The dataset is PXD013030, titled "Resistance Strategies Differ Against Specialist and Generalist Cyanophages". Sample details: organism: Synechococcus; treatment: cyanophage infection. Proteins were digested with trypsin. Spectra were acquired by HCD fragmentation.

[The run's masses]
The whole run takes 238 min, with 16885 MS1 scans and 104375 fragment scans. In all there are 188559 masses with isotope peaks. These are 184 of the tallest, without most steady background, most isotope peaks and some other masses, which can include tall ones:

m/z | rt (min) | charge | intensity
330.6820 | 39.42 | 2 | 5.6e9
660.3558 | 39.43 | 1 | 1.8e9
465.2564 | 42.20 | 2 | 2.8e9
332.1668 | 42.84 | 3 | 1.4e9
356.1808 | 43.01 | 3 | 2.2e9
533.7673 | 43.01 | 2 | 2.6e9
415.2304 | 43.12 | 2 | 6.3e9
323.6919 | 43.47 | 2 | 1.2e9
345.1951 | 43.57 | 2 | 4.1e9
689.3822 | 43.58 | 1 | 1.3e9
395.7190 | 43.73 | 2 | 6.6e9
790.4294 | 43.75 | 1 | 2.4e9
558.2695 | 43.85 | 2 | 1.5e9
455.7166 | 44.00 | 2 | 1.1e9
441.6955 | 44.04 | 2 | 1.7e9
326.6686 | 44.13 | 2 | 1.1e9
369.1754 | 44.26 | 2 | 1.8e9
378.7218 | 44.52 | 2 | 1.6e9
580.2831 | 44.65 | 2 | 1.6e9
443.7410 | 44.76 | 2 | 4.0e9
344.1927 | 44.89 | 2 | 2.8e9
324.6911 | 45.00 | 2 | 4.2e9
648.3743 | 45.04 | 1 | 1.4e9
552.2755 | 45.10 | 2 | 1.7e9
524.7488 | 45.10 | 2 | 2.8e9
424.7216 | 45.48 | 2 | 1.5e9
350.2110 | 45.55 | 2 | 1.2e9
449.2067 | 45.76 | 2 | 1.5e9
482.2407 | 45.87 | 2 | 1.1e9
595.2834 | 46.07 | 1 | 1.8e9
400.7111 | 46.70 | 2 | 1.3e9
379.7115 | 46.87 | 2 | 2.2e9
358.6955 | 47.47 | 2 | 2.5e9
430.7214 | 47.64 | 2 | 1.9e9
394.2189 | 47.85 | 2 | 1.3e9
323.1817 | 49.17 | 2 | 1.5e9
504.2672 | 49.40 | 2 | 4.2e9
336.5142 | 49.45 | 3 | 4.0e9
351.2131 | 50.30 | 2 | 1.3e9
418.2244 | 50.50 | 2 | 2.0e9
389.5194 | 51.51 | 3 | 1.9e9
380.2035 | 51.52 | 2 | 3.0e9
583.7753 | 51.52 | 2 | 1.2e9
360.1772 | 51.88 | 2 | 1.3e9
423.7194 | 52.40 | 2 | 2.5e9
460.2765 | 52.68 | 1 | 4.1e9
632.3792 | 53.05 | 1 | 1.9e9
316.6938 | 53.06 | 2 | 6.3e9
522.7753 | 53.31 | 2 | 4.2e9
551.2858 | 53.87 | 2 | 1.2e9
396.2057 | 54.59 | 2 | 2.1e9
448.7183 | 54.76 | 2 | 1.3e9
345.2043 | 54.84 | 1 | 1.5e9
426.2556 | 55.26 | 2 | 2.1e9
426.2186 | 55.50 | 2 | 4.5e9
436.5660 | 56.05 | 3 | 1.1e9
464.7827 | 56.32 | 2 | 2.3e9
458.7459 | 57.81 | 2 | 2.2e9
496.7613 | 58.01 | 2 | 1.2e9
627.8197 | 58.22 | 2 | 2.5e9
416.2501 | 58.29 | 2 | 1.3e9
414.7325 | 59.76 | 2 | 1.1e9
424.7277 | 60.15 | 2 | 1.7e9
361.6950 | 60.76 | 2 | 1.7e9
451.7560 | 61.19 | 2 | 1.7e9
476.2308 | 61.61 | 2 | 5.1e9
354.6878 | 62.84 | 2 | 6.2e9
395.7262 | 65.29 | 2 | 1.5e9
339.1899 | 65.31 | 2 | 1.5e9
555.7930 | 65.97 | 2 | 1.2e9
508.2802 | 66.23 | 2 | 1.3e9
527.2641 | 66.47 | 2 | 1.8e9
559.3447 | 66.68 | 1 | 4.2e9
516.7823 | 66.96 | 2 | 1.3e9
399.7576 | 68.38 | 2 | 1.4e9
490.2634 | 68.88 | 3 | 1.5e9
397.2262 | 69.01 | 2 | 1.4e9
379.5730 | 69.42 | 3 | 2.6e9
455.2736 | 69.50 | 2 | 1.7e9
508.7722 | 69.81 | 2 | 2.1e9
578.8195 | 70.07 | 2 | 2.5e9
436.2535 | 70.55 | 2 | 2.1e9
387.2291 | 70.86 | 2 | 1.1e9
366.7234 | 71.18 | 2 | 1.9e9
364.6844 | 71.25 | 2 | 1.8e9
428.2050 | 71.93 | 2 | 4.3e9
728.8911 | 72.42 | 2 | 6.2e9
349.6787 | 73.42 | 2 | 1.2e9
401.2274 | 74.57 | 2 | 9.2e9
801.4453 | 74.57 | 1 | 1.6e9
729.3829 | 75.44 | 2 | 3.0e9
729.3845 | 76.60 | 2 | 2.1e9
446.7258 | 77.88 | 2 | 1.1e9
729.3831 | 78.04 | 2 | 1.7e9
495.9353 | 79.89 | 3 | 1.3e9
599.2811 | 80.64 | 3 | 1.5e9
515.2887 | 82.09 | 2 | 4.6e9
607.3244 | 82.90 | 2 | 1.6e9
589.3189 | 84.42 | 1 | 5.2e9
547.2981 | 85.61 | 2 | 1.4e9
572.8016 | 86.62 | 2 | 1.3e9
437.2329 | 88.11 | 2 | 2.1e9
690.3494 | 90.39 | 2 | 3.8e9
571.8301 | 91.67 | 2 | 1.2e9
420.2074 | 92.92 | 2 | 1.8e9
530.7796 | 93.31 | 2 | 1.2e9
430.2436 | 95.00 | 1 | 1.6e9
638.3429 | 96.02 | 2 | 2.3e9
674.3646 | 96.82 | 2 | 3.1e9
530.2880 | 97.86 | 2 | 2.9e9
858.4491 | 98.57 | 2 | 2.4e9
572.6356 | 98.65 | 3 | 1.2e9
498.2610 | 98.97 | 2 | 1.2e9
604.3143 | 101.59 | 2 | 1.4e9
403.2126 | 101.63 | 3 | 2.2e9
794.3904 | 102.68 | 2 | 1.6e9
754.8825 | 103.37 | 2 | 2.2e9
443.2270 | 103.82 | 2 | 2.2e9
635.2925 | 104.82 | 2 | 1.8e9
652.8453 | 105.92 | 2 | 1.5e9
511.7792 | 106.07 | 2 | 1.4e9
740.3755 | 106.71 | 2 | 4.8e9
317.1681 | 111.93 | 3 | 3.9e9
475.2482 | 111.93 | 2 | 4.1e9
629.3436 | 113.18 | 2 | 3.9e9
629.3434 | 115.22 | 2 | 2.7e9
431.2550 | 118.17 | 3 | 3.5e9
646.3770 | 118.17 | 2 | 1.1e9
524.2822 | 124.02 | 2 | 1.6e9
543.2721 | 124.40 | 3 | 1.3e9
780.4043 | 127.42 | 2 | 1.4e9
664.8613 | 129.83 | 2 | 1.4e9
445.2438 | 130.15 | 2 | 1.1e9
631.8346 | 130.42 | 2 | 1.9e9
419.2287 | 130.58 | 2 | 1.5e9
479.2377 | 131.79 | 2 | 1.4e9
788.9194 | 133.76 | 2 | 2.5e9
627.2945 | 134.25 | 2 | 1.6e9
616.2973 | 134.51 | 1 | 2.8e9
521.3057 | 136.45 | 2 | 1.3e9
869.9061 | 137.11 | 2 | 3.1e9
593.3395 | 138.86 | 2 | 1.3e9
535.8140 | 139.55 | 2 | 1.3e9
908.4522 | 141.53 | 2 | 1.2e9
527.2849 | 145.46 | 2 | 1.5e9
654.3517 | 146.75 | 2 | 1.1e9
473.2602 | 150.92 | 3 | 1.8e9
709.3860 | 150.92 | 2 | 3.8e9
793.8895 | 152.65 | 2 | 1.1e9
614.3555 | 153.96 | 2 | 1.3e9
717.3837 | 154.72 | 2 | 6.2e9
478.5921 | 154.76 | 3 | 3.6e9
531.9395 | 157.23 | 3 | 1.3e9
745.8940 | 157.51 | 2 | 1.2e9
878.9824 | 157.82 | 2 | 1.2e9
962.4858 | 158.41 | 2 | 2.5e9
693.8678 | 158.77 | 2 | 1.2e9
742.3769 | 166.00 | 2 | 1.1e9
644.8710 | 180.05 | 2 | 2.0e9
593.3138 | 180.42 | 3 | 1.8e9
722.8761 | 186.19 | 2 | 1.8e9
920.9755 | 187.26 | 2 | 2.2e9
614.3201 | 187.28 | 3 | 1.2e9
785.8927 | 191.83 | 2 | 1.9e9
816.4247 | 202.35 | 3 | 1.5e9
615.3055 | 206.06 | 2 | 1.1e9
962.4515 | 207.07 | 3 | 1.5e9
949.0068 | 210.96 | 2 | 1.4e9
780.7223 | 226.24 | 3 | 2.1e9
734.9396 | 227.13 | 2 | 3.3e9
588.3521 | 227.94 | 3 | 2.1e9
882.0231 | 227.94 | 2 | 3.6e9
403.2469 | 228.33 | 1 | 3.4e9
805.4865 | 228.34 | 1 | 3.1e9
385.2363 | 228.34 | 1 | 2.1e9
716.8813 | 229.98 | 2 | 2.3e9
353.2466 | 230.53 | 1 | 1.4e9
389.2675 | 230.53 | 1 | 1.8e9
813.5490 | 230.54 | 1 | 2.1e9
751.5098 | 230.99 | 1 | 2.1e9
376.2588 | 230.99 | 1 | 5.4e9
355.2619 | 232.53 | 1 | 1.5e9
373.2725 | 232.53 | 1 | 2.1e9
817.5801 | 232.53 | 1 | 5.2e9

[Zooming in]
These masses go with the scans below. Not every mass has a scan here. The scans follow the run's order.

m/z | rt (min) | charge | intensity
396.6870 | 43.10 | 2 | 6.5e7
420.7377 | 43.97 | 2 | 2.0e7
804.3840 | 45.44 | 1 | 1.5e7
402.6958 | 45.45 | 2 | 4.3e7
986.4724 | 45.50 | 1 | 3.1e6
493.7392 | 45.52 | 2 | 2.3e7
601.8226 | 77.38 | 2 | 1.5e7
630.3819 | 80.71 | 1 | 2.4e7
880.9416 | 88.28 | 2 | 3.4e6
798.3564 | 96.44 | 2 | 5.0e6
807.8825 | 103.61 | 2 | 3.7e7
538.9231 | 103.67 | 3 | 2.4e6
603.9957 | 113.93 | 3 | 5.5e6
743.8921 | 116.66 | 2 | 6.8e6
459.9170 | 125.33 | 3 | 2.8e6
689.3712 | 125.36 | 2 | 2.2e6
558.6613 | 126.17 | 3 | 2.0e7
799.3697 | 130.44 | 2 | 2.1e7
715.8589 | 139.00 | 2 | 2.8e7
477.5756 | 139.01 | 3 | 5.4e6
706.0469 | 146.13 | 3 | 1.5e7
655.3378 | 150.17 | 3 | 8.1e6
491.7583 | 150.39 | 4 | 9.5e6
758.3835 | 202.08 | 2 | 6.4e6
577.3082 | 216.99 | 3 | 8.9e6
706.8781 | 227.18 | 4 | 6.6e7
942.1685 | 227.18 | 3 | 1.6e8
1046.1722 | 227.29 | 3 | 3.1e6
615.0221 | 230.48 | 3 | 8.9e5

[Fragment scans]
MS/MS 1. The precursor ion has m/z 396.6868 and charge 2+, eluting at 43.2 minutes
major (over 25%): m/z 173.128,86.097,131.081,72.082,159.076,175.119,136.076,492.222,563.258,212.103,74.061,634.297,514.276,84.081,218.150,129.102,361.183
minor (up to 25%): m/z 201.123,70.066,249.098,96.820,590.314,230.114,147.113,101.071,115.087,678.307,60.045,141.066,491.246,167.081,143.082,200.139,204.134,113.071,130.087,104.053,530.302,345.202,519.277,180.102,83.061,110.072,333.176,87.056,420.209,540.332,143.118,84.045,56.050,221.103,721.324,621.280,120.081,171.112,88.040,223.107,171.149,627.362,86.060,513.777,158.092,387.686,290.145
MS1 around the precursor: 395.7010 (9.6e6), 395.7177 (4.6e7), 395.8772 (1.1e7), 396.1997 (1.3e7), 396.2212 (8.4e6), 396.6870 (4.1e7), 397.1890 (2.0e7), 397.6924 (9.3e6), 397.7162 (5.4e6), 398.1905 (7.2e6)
Peptide call: ASAAMADR [very high]
What each peak is: 175.119 y1 | 290.145 y2 | 361.183 y3 | 492.222 y4 | 563.258 y5 | 634.297 y6 | 721.324 y7 | 159.076 b2 | 230.114 b3 | 158.092 y1-NH3 | 141.066 b2-H2O | 212.103 b3-H2O | 131.081 a2 | 387.686 precursor-H2O^2 | 60.045 imm S | 88.040 imm D | 104.053 imm M

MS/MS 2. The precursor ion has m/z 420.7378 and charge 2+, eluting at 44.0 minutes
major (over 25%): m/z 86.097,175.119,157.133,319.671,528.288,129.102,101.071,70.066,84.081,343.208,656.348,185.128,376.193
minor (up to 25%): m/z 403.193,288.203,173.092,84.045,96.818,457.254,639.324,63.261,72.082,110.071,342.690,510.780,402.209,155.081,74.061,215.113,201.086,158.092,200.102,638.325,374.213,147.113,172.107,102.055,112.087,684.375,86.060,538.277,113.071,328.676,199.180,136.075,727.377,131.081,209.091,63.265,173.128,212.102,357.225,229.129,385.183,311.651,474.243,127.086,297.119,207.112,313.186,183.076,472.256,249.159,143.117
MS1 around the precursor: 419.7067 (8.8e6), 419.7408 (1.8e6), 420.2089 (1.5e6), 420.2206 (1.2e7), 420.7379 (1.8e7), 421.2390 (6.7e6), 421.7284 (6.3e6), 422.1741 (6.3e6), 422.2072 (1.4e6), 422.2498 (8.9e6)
Peptide call: LAQANPAR [very high]
What each peak is: 175.119 y1 | 343.208 y3 | 457.254 y4 | 229.129 y4^2 | 528.288 y5 | 656.348 y6 | 328.676 y6^2 | 727.377 y7 | 185.128 b2 | 313.186 b3 | 158.092 y1-NH3 | 639.324 y6-NH3 | 157.133 a2 | 172.107 internal AQ-CO | 200.102 internal AQ | 212.102 internal NP | 385.183 internal AQAN | 70.066 imm P | 84.045 imm Q-NH3 | 86.097 imm L/I | 101.071 imm Q | 112.087 imm R-NH3

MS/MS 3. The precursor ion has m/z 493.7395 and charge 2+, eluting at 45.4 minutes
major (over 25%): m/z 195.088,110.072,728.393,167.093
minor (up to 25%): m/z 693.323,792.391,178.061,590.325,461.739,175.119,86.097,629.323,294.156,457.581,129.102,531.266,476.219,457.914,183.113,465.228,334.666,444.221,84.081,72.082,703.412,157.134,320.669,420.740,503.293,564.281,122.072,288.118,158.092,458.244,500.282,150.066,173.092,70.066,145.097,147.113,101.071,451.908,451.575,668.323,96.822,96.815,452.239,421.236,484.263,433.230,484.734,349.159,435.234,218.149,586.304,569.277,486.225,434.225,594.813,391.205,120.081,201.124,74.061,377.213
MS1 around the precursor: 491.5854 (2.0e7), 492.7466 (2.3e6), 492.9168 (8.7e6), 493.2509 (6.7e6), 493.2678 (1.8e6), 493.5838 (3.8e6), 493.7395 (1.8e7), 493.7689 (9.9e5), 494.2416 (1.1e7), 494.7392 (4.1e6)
Peptide call: GHVEEM[+15.9949]IR [very high]
What each peak is: 175.119 y1 | 435.234 y3 | 564.281 y4 | 693.323 y5 | 792.391 y6 | 465.228 y7^2 | 195.088 b2 | 294.156 b3 | 158.092 y1-NH3 | 500.282 y4-CH4SO | 629.323 y5-CH4SO | 728.393 y6-CH4SO | 433.230 y7-CH4SO^2 | 167.093 a2 | 461.739 precursor-CH4SO^2 | 484.734 precursor-H2O^2 | 72.082 imm V | 86.097 imm L/I | 110.072 imm H

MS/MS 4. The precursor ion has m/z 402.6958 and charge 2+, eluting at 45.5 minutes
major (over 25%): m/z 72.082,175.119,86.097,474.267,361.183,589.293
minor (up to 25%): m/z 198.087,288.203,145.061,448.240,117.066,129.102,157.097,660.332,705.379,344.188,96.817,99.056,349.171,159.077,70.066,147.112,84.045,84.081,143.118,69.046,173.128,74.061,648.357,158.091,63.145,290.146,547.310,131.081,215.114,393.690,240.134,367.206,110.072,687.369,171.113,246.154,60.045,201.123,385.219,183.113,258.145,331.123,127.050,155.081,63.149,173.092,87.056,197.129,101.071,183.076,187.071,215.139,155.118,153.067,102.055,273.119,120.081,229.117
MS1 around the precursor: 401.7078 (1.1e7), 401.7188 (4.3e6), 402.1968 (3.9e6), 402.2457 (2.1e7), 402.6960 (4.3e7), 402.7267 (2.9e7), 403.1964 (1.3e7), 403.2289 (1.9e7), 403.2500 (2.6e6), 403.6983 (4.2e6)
Peptide call: GSADLADR [very high]
What each peak is: 175.119 y1 | 290.146 y2 | 361.183 y3 | 474.267 y4 | 589.293 y5 | 660.332 y6 | 145.061 b2 | 331.123 b4 | 158.091 y1-NH3 | 273.119 y2-NH3 | 127.050 b2-H2O | 198.087 b3-H2O | 117.066 a2 | 393.690 precursor-H2O^2 | 60.045 imm S | 86.097 imm L/I
Probable second peptide in the scan: VGTVVSDK [z=2] - 147.112 y1 | 157.097 b2 | 258.145 b3 | 349.171 y3 | 448.240 y4 | 547.310 y5 | 648.357 y6 | 705.379 y7

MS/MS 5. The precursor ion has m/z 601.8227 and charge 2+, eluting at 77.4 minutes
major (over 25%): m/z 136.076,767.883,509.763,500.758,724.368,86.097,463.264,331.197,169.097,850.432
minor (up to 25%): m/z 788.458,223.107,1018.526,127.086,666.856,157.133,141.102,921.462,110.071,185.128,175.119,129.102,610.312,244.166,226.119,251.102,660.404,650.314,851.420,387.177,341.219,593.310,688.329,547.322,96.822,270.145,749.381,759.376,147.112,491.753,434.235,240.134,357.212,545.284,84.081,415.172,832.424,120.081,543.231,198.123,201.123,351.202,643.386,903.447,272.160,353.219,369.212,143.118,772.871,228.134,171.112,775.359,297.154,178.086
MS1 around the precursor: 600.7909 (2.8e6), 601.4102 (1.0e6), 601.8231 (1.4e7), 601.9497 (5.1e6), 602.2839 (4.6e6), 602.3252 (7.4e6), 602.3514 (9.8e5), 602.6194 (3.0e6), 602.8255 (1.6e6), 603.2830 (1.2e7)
Peptide call: GGYHQLLTASR [moderate]
What each peak is: 175.119 y1 | 434.235 y4 | 547.322 y5 | 660.404 y6 | 788.458 y7 | 463.264 y8^2 | 415.172 b4 | 543.231 b5 | 387.177 a4 | 86.097 imm L/I | 110.071 imm H | 136.076 imm Y

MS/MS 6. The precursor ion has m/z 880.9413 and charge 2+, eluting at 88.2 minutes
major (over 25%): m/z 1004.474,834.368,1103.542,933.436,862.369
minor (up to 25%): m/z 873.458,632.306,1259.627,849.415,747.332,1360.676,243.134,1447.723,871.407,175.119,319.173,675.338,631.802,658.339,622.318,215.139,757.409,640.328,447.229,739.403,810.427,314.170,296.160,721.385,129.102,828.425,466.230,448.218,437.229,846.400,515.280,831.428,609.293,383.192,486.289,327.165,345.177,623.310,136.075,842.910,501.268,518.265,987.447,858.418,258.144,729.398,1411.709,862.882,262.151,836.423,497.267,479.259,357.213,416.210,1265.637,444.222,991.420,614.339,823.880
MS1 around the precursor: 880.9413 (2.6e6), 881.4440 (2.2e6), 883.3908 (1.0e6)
Peptide call: ELASTK[+27.9949]VAVSDNAQGSR [high]
What each peak is: 175.119 y1 | 262.151 y2 | 319.173 y3 | 447.229 y4 | 518.265 y5 | 632.306 y6 | 747.332 y7 | 834.368 y8 | 933.436 y9 | 1004.474 y10 | 1103.542 y11 | 1259.627 y12 | 1360.676 y13 | 1447.723 y14 | 243.134 b2 | 314.170 b3 | 658.339 b6 | 757.409 b7 | 622.318 b12^2 | 987.447 y10-NH3 | 296.160 b3-H2O | 383.192 b4-H2O | 640.328 b6-H2O | 739.403 b7-H2O | 810.427 b8-H2O | 215.139 a2 | 258.144 internal TK[+27.9949] | 327.165 internal STK[+27.9949]-H2O | 345.177 internal STK[+27.9949] | 357.213 internal TK[+27.9949]V | 416.210 internal ASTK[+27.9949]

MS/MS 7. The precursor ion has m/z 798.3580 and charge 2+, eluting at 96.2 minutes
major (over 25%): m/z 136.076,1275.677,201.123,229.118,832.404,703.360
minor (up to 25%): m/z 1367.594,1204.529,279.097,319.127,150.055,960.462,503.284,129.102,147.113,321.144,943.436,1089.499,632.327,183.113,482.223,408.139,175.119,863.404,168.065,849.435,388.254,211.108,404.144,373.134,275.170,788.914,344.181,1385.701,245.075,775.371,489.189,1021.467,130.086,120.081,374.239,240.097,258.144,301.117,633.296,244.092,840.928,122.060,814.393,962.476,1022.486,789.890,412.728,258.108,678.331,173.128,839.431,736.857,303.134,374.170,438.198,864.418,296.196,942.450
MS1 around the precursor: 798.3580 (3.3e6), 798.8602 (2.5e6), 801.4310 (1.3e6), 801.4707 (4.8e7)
Peptide call: EVYDEQEAEDLQK [very high]
What each peak is: 147.113 y1 | 275.170 y2 | 388.254 y3 | 503.284 y4 | 632.327 y5 | 703.360 y6 | 832.404 y7 | 960.462 y8 | 1089.499 y9 | 1204.529 y10 | 1367.594 y11 | 229.118 b2 | 129.102 y1-H2O | 130.086 y1-NH3 | 258.144 y2-NH3 | 814.393 y7-H2O | 942.450 y8-H2O | 943.436 y8-NH3 | 211.108 b2-H2O | 374.170 b3-H2O | 201.123 a2 | 240.097 internal EQ-H2O | 245.075 internal DE | 258.108 internal EQ | 279.097 internal YD | 373.134 internal DEQ | 408.139 internal YDE | 136.076 imm Y

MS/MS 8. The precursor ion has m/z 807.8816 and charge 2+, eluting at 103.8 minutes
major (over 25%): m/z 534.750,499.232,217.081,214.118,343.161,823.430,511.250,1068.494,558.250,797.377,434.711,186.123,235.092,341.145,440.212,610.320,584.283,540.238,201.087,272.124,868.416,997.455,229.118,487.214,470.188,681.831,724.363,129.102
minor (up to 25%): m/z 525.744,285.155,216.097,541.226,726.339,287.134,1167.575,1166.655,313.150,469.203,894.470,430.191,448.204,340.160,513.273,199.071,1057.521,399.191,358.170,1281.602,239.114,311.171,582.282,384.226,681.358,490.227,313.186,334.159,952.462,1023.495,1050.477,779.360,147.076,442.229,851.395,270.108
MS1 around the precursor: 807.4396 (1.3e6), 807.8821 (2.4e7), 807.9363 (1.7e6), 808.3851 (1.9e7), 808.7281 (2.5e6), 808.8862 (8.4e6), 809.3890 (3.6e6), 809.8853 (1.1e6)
Peptide call: QSAAEAPAAAEAVNVES [very high]
What each peak is: 235.092 y2 | 334.159 y3 | 448.204 y4 | 1057.521 y11 | 216.097 b2 | 287.134 b3 | 358.170 b4 | 487.214 b5 | 558.250 b6 | 726.339 b8 | 797.377 b9 | 868.416 b10 | 997.455 b11 | 1068.494 b12 | 1281.602 b14 | 217.081 y2-H2O | 430.191 y4-H2O | 199.071 b2-NH3 | 270.108 b3-NH3 | 340.160 b4-H2O | 341.145 b4-NH3 | 469.203 b5-H2O | 470.188 b5-NH3 | 540.238 b6-H2O | 541.226 b6-NH3 | 779.360 b9-H2O | 851.395 b10-NH3 | 1050.477 b12-H2O | 186.123 internal VN-CO | 201.087 internal AE | 214.118 internal VN | 229.118 internal VE | 272.124 internal AAE | 285.155 internal AVN | 311.171 internal APAA | 313.186 internal VNV | 343.161 internal NVE | 384.226 internal AVNV | 440.212 internal PAAAE | 442.229 internal VNVE | 511.250 internal PAAAEA

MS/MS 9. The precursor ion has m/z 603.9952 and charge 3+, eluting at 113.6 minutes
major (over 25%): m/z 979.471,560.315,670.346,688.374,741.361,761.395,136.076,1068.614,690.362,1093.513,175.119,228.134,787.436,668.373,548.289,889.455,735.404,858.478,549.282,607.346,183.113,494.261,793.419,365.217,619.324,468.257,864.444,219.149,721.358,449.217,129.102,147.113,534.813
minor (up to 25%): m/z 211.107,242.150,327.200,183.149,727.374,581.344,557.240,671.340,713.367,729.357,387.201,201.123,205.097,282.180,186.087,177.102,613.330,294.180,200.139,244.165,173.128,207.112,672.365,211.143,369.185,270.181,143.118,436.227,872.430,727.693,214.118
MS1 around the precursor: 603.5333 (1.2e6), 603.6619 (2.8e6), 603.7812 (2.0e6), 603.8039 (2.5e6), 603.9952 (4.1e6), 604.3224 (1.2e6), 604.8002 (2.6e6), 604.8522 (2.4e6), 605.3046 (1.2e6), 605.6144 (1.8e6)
Peptide call: GRDGGNLAPLAVQGQSLR picked at isotope +1 [high]
What each peak is: 175.119 y1 | 560.315 y5 | 688.374 y6 | 787.436 y7 | 858.478 y8 | 1068.614 y10 | 534.813 y10^2 | 557.240 b6 | 741.361 b8 | 761.395 b16^2 | 671.340 y6-NH3 | 713.367 a8 | 282.180 internal LAP

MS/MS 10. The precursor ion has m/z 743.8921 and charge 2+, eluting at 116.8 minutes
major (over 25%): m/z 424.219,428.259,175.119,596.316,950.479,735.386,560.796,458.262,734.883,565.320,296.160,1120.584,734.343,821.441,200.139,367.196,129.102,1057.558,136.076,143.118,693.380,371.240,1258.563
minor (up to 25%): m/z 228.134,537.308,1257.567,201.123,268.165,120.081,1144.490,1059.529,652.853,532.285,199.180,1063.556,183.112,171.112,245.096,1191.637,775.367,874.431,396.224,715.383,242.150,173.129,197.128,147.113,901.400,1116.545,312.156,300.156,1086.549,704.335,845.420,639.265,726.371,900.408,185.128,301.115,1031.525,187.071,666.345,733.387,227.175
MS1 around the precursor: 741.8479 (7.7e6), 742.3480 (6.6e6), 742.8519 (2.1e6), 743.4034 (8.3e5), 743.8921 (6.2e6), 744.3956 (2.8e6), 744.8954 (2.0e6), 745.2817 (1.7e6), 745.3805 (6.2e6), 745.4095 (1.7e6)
Peptide call: [-17.0265]-QAIAGLEQQHGPVR [very high]
What each peak is: 175.119 y1 | 371.240 y3 | 428.259 y4 | 565.320 y5 | 693.380 y6 | 821.441 y7 | 950.479 y8 | 1063.556 y9 | 532.285 y9^2 | 1120.584 y10 | 560.796 y10^2 | 596.316 y11^2 | 652.853 y12^2 | 296.160 b3 | 367.196 b4 | 424.219 b5 | 537.308 b6 | 666.345 b7 | 1059.529 b10 | 1116.545 b11 | 268.165 a3 | 396.224 a5 | 1031.525 a10 | 734.883 precursor-H2O^2 | 735.386 precursor-NH3^2 | 143.118 internal GL-CO | 171.112 internal GL | 185.128 internal AI | 197.128 internal PV | 242.150 internal IAG | 300.156 internal GLE

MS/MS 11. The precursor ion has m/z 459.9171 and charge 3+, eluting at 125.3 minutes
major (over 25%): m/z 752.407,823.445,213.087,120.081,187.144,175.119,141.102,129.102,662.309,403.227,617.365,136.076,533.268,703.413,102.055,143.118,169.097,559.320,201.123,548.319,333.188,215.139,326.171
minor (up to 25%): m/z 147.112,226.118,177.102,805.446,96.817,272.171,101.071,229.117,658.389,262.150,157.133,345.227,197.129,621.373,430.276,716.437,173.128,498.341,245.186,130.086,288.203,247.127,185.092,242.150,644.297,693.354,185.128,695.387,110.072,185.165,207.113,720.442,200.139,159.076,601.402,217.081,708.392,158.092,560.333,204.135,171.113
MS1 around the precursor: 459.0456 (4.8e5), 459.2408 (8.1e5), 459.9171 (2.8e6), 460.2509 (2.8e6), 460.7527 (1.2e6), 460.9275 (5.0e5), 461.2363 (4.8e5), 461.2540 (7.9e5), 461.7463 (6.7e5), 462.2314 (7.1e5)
Peptide call: KVIEFVEEAASR [very high]
What each peak is: 175.119 y1 | 262.150 y2 | 333.188 y3 | 533.268 y5 | 662.309 y6 | 617.365 b5 | 716.437 b6 | 158.092 y1-NH3 | 644.297 y6-H2O | 102.055 imm E | 120.081 imm F

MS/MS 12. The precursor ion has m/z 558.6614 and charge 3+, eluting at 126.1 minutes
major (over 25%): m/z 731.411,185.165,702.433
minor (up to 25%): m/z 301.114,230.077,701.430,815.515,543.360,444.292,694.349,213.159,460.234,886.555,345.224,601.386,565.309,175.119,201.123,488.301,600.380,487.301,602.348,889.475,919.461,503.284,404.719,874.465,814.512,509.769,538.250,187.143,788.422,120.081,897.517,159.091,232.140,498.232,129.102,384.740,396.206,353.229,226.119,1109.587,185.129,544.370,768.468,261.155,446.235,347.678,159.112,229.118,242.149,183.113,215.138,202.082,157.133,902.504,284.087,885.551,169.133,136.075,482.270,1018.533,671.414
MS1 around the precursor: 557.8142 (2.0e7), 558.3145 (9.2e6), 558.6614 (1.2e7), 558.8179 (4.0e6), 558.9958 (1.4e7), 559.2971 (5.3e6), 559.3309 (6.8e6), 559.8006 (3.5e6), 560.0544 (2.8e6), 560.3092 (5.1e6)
Peptide call: VIPVRPDEPQVVLGR [very high]
What each peak is: 175.119 y1 | 232.140 y2 | 345.224 y3 | 444.292 y4 | 543.360 y5 | 671.414 y6 | 768.468 y7 | 384.740 y7^2 | 897.517 y8 | 1109.587 y10 | 731.411 y13^2 | 213.159 b2 | 889.475 b8-NH3 | 185.165 a2 | 226.119 internal PQ | 353.229 internal PVR | 498.232 internal RPDE | 565.309 internal PVRPD | 694.349 internal PVRPDE
Probable second peptide in the scan: NDALTLAQIR [z=2] - 230.077 b2 | 301.114 b3 | 487.301 y4 | 600.380 y5 | 701.430 y6 | 814.512 y7 | 885.551 y8

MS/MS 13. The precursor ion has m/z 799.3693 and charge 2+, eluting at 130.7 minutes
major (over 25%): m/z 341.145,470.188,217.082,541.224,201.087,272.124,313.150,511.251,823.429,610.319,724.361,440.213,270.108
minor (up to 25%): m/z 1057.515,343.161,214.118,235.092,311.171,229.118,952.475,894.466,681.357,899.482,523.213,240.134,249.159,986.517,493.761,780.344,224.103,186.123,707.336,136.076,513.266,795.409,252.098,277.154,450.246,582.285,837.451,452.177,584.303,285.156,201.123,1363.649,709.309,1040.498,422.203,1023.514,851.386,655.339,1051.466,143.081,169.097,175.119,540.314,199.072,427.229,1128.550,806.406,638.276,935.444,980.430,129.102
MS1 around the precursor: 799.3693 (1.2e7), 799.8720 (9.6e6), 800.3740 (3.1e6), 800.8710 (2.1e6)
Compared with scan 8, the neutral mass is about 17.02 Da lighter. The peaks in common include that scan's y2 and y11. Shifted by that mass: that scan's b2 to 199.072, b3 to 270.108, b4 to 341.145, b5 to 470.188, b6 to 541.224.
Peptide call: [-17.0265]-QSAAEAPAAAEAVNVES [very high]
What each peak is: 235.092 y2 | 1057.515 y11 | 1128.550 y12 | 199.072 b2 | 270.108 b3 | 341.145 b4 | 470.188 b5 | 541.224 b6 | 638.276 b7 | 709.309 b8 | 780.344 b9 | 851.386 b10 | 980.430 b11 | 1051.466 b12 | 1363.649 b15 | 217.082 y2-H2O | 252.098 b3-H2O | 452.177 b5-H2O | 523.213 b6-H2O | 313.150 a4 | 143.081 internal AA | 169.097 internal AP | 186.123 internal VN-CO | 201.087 internal AE | 201.123 internal VE-CO | 214.118 internal VN | 229.118 internal VE | 240.134 internal APA | 272.124 internal AAE | 285.156 internal AVN | 311.171 internal APAA | 343.161 internal NVE | 440.213 internal PAAAE | 511.251 internal PAAAEA

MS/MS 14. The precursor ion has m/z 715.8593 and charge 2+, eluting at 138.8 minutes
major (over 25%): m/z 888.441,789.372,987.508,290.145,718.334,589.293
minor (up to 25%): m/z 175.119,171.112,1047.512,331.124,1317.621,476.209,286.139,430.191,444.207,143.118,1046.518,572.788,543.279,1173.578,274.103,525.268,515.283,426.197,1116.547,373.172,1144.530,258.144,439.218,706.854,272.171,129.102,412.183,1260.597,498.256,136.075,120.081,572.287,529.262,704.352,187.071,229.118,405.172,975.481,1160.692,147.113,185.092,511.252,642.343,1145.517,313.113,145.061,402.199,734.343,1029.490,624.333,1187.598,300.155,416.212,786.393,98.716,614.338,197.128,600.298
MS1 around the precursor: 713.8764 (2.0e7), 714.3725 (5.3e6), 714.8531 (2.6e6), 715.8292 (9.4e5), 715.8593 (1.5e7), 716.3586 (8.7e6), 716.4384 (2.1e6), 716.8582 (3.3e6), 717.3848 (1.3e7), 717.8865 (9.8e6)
Peptide call: IGSGEVVAELADDR [very high]
What each peak is: 175.119 y1 | 290.145 y2 | 405.172 y3 | 476.209 y4 | 589.293 y5 | 718.334 y6 | 789.372 y7 | 888.441 y8 | 987.508 y9 | 1116.547 y10 | 1173.578 y11 | 1260.597 y12 | 1317.621 y13 | 171.112 b2 | 258.144 b3 | 444.207 b5 | 543.279 b6 | 642.343 b7 | 426.197 b5-H2O | 525.268 b6-H2O | 624.333 b7-H2O | 143.118 a2 | 416.212 a5 | 515.283 a6 | 706.854 precursor-H2O^2 | 145.061 internal GS | 187.071 internal GE | 229.118 internal EV | 274.103 internal SGE | 286.139 internal GEV | 300.155 internal VAE | 331.124 internal GSGE | 373.172 internal SGEV

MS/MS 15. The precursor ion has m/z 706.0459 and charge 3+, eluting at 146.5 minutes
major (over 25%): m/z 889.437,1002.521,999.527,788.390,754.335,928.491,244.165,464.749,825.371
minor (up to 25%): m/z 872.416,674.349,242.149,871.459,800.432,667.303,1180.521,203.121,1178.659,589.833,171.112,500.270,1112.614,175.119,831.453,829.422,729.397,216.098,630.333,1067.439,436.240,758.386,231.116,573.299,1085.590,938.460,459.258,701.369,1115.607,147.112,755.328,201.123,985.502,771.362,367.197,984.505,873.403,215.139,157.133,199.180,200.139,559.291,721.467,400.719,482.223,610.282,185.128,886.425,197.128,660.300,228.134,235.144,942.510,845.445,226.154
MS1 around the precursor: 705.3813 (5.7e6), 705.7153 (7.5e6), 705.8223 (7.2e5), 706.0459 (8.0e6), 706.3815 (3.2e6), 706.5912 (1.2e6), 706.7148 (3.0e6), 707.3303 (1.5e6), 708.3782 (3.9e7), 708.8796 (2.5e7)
Peptide call: KALPPLTPMTGALASGGAN[+0.9840]GYK [high]
What each peak is: 147.112 y1 | 367.197 y3 | 482.223 y4 | 610.282 y6 | 667.303 y7 | 754.335 y8 | 825.371 y9 | 938.460 y10 | 200.139 b2 | 721.467 b7 | 1178.659 b12 | 589.833 b12^2 | 985.502 b21^2 | 197.128 b4-NH3^2

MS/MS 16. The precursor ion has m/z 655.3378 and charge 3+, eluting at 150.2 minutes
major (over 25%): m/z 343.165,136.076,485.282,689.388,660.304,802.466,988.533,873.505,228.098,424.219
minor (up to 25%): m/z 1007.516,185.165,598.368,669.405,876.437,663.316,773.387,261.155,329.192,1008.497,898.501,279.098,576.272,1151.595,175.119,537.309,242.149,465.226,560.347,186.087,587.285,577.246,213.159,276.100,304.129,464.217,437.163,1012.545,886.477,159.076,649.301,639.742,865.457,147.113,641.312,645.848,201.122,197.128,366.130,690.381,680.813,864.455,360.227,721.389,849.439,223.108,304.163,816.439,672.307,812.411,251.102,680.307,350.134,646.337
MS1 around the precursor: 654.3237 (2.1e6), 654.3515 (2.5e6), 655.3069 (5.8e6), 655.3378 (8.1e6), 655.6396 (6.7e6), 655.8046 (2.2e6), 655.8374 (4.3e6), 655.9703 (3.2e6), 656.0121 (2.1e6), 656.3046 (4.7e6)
Peptide call: VLVEAHSEPSELLEHFK [moderate]
What each peak is: 147.113 y1 | 876.437 y15^2 | 213.159 b2 | 865.457 b8 | 646.337 b12^2 | 424.219 b8-H2O^2 | 185.165 a2
Probable second peptide in the scan: ASYDAIESLVNK [z=2] - 159.076 b2 | 261.155 y2 | 360.227 y3 | 689.388 y6 | 802.466 y7 | 873.505 y8 | 988.533 y9 | 1151.595 y10

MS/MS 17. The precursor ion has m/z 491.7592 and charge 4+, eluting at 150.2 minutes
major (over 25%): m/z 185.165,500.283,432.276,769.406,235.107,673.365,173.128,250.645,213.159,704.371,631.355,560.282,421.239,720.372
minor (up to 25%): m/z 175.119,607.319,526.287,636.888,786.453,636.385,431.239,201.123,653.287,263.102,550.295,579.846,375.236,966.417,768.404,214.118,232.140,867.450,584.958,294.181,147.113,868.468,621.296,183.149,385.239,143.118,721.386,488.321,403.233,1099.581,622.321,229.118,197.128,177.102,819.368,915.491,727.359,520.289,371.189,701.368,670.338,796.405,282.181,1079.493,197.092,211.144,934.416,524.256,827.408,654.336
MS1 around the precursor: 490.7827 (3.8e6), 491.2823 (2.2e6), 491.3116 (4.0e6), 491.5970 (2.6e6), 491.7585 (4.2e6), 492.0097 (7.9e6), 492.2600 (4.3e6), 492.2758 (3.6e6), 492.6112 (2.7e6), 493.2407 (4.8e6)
Peptide call: VLVEAHSEPSELLEHFK [very high]
What each peak is: 147.113 y1 | 294.181 y2 | 431.239 y3 | 560.282 y4 | 673.365 y5 | 786.453 y6 | 915.491 y7 | 1099.581 y9 | 550.295 y9^2 | 622.321 y16^3 | 213.159 b2 | 631.355 b6-H2O | 185.165 a2

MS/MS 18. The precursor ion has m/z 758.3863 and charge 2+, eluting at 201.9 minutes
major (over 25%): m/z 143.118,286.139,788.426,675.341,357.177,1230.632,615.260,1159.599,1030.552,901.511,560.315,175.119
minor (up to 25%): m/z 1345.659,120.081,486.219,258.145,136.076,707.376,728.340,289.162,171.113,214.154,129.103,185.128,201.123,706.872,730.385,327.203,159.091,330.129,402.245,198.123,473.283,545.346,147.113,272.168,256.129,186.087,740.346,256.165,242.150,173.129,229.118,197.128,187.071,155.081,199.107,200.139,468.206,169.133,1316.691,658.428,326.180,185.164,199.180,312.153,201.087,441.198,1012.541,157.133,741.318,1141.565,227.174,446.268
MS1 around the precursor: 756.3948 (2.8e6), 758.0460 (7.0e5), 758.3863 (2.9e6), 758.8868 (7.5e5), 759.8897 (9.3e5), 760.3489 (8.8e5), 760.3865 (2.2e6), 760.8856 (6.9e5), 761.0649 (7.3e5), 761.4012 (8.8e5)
Peptide call: [+57.0215]-IDAEELLDSAINR [high]
What each peak is: 175.119 y1 | 289.162 y2 | 402.245 y3 | 473.283 y4 | 560.315 y5 | 675.341 y6 | 788.426 y7 | 901.511 y8 | 1030.552 y9 | 1159.599 y10 | 1230.632 y11 | 1345.659 y12 | 171.113 b1 | 286.139 b2 | 357.177 b3 | 486.219 b4 | 615.260 b5 | 728.340 b6 | 1012.541 y9-H2O | 468.206 b4-H2O | 143.118 a1 | 258.145 a2 | 157.133 internal AI-CO | 185.128 internal AI | 187.071 internal DA | 199.180 internal LL-CO | 201.087 internal AE | 201.123 internal LD-CO | 227.174 internal LL | 229.118 internal LD | 330.129 internal AEE

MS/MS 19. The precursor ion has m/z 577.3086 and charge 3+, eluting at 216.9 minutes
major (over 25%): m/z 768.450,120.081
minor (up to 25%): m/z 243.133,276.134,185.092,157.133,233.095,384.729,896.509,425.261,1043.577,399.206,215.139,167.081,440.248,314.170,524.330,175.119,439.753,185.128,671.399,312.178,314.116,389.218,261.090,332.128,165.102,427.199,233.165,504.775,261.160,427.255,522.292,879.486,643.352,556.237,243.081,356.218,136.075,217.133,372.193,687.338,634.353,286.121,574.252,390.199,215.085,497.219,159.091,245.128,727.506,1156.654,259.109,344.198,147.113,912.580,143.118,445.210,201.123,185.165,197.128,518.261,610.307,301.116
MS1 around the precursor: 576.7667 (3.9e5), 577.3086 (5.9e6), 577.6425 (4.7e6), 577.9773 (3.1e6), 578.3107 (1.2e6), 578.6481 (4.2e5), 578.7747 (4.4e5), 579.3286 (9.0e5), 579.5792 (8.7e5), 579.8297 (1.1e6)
Peptide call: EMAIELFQPFVIHR [very high]
What each peak is: 175.119 y1 | 312.178 y2 | 425.261 y3 | 524.330 y4 | 671.399 y5 | 768.450 y6 | 384.729 y6^2 | 896.509 y7 | 1043.577 y8 | 522.292 y8^2 | 1156.654 y9 | 643.352 y10^2 | 261.090 b2 | 332.128 b3 | 445.210 b4 | 574.252 b5 | 687.338 b6 | 879.486 y7-NH3 | 440.248 y7-NH3^2 | 634.353 y10-H2O^2 | 243.081 b2-H2O | 314.116 b3-H2O | 427.199 b4-H2O | 556.237 b5-H2O | 233.095 a2 | 157.133 internal AI-CO | 185.128 internal AI | 215.139 internal IE-CO | 217.133 internal PF-CO | 233.165 internal LF-CO | 243.133 internal IE | 245.128 internal PF | 261.160 internal LF | 276.134 internal FQ | 314.170 internal AIE | 344.198 internal PFV | 356.218 internal IEL | 372.193 internal ELF-H2O | 389.218 internal LFQ | 390.199 internal ELF | 427.255 internal AIEL | 518.261 internal ELFQ | 120.081 imm F

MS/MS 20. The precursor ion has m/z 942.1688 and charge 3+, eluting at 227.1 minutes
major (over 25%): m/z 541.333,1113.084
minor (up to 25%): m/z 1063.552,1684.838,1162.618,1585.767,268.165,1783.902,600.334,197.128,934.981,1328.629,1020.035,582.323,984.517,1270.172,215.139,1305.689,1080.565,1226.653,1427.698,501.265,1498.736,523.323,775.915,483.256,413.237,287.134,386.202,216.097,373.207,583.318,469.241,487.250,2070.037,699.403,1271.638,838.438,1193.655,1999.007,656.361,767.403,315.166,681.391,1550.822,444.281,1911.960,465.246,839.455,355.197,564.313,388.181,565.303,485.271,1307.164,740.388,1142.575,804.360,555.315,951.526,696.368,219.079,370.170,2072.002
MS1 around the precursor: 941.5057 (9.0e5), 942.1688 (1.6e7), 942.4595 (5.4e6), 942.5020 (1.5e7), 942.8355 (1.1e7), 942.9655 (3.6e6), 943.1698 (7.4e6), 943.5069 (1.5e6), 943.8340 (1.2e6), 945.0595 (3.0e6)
Peptide call: LTASQVVSAVGEVLAERDTEIDPPLSK [high]
What each peak is: 444.281 y4 | 541.333 y5 | 656.361 y6 | 934.981 y17^2 | 984.517 y18^2 | 1020.035 y19^2 | 1063.552 y20^2 | 1113.084 y21^2 | 1162.618 y22^2 | 1226.653 y23^2 | 1270.172 y24^2 | 1305.689 y25^2 | 215.139 b2 | 373.207 b4 | 501.265 b5 | 600.334 b6 | 699.403 b7 | 1142.575 b22^2 | 523.323 y5-H2O | 197.128 b2-H2O | 268.165 b3-H2O | 355.197 b4-H2O | 483.256 b5-H2O | 582.323 b6-H2O | 681.391 b7-H2O | 839.455 b9-H2O | 216.097 internal SQ | 287.134 internal ASQ | 315.166 internal SQV | 386.202 internal ASQV | 388.181 internal TASQ | 413.237 internal EVLA

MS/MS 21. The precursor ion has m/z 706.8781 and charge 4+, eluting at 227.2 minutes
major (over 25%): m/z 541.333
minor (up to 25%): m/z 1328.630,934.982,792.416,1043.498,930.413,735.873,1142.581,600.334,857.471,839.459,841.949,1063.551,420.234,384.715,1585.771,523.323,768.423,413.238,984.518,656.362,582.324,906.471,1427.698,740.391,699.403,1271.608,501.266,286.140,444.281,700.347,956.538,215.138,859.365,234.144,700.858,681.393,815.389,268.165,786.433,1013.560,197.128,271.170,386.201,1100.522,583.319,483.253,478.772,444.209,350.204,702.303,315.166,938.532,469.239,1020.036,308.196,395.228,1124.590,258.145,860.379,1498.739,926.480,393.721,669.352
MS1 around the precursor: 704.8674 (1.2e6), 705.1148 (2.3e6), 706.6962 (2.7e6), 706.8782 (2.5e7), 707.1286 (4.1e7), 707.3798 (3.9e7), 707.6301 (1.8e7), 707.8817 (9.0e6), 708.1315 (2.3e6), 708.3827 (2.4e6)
The same neutral mass as scan 20, at another charge and at about the same time. Recurring here: that scan's b22^2, y4, y5, y6, y17^2, y18^2, y19^2 and y20^2.
Peptide call: LTASQVVSAVGEVLAERDTEIDPPLSK [very high]
What each peak is: 234.144 y2 | 444.281 y4 | 541.333 y5 | 271.170 y5^2 | 656.362 y6 | 735.873 y13^2 | 792.416 y14^2 | 841.949 y15^2 | 906.471 y16^2 | 934.982 y17^2 | 984.518 y18^2 | 1020.036 y19^2 | 1063.551 y20^2 | 215.138 b2 | 501.266 b5 | 600.334 b6 | 699.403 b7 | 786.433 b8 | 857.471 b9 | 956.538 b10 | 1013.560 b11 | 1142.581 b22^2 | 523.323 y5-H2O | 197.128 b2-H2O | 268.165 b3-H2O | 483.253 b5-H2O | 582.324 b6-H2O | 681.393 b7-H2O | 768.423 b8-H2O | 839.459 b9-H2O | 938.532 b10-H2O | 1124.590 b12-H2O | 258.145 internal VSA | 286.140 internal VGE | 308.196 internal PPL | 315.166 internal SQV | 386.201 internal ASQV | 395.228 internal PPLS | 413.238 internal EVLA

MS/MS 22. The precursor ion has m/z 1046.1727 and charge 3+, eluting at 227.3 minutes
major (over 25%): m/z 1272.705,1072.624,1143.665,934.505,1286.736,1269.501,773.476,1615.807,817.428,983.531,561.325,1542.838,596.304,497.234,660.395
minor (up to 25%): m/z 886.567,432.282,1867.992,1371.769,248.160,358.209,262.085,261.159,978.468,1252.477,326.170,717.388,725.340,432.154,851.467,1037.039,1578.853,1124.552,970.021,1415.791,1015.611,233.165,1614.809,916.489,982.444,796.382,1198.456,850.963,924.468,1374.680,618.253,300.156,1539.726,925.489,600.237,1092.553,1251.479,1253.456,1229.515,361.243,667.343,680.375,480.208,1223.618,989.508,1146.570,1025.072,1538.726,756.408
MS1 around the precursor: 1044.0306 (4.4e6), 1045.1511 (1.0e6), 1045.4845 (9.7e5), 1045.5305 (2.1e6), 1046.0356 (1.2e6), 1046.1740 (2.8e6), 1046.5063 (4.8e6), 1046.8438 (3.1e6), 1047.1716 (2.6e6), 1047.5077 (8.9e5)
Peptide call: [+57.0215]-GM[+15.9949]STSVGDEGGFAPDLGNVEAGEILVEAITK [low]
What each peak is: 248.160 y2 | 361.243 y3 | 432.282 y4 | 561.325 y5 | 660.395 y6 | 773.476 y7 | 886.567 y8 | 1015.611 y9 | 1072.624 y10 | 1143.665 y11 | 1272.705 y12 | 1371.769 y13 | 1542.838 y15 | 1867.992 y18 | 934.505 y18^2 | 970.021 y19^2 | 262.085 b2 | 1198.456 b12 | 1269.501 b13 | 925.489 y18-H2O^2 | 432.154 b4-H2O | 618.253 b6-H2O | 300.156 internal VEA | 326.170 internal PDL | 497.234 internal PDLGN | 596.304 internal PDLGNV

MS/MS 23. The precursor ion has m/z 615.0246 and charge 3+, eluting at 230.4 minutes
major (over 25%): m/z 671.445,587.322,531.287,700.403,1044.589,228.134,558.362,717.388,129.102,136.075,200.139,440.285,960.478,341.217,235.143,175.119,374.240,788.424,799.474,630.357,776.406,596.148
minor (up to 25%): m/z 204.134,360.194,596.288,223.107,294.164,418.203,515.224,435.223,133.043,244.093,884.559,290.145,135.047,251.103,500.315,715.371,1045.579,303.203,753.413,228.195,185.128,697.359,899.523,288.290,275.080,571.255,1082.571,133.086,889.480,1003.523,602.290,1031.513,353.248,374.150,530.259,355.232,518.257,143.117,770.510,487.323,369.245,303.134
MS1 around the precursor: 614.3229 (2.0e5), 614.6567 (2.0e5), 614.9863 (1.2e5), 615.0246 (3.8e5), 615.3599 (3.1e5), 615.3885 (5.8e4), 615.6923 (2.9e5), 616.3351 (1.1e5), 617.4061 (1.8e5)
Peptide call: [+57.0215]-VALVM[+15.9949]IVC[+57.0215]NVIAIAVGK [moderate]
What each peak is: 204.134 y2 | 303.203 y3 | 374.240 y4 | 487.323 y5 | 558.362 y6 | 671.445 y7 | 770.510 y8 | 884.559 y9 | 1044.589 y10 | 228.134 b2 | 341.217 b3 | 440.285 b4 | 587.322 b5 | 700.403 b6 | 799.474 b7 | 129.102 a1 | 200.139 a2 | 185.128 internal AL | 275.080 internal C[+57.0215]N | 355.232 internal AIAV | 360.194 internal LVM[+15.9949] | 374.150 internal VC[+57.0215]N | 133.043 imm C(cam)

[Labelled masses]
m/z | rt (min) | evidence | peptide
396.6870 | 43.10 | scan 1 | ASAAMADR
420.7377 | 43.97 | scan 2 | LAQANPAR
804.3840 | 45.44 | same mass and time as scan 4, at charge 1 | GSADLADR
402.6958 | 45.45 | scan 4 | GSADLADR
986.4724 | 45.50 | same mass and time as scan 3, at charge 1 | GHVEEM[+15.9949]IR
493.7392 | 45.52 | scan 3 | GHVEEM[+15.9949]IR
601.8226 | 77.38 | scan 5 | GGYHQLLTASR (uncertain)
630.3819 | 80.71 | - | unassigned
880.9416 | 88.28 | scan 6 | ELASTK[+27.9949]VAVSDNAQGSR
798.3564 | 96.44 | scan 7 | EVYDEQEAEDLQK
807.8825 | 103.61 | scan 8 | QSAAEAPAAAEAVNVES
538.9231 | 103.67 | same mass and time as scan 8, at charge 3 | QSAAEAPAAAEAVNVES
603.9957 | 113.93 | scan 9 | GRDGGNLAPLAVQGQSLR picked at isotope +1
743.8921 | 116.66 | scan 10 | [-17.0265]-QAIAGLEQQHGPVR
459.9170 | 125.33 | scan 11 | KVIEFVEEAASR
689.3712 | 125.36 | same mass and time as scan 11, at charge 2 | KVIEFVEEAASR
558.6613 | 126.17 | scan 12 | VIPVRPDEPQVVLGR
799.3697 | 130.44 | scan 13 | [-17.0265]-QSAAEAPAAAEAVNVES
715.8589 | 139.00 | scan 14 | IGSGEVVAELADDR
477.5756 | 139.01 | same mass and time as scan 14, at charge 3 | IGSGEVVAELADDR
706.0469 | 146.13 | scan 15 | KALPPLTPMTGALASGGAN[+0.9840]GYK
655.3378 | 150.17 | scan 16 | VLVEAHSEPSELLEHFK (uncertain)
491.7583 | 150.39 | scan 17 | VLVEAHSEPSELLEHFK
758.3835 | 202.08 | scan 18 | [+57.0215]-IDAEELLDSAINR
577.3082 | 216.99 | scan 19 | EMAIELFQPFVIHR
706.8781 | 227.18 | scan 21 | LTASQVVSAVGEVLAERDTEIDPPLSK
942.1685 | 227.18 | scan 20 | LTASQVVSAVGEVLAERDTEIDPPLSK
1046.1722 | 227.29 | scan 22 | [+57.0215]-GM[+15.9949]STSVGDEGGFAPDLGNVEAGEILVEAITK (uncertain)
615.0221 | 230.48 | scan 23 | [+57.0215]-VALVM[+15.9949]IVC[+57.0215]NVIAIAVGK (uncertain)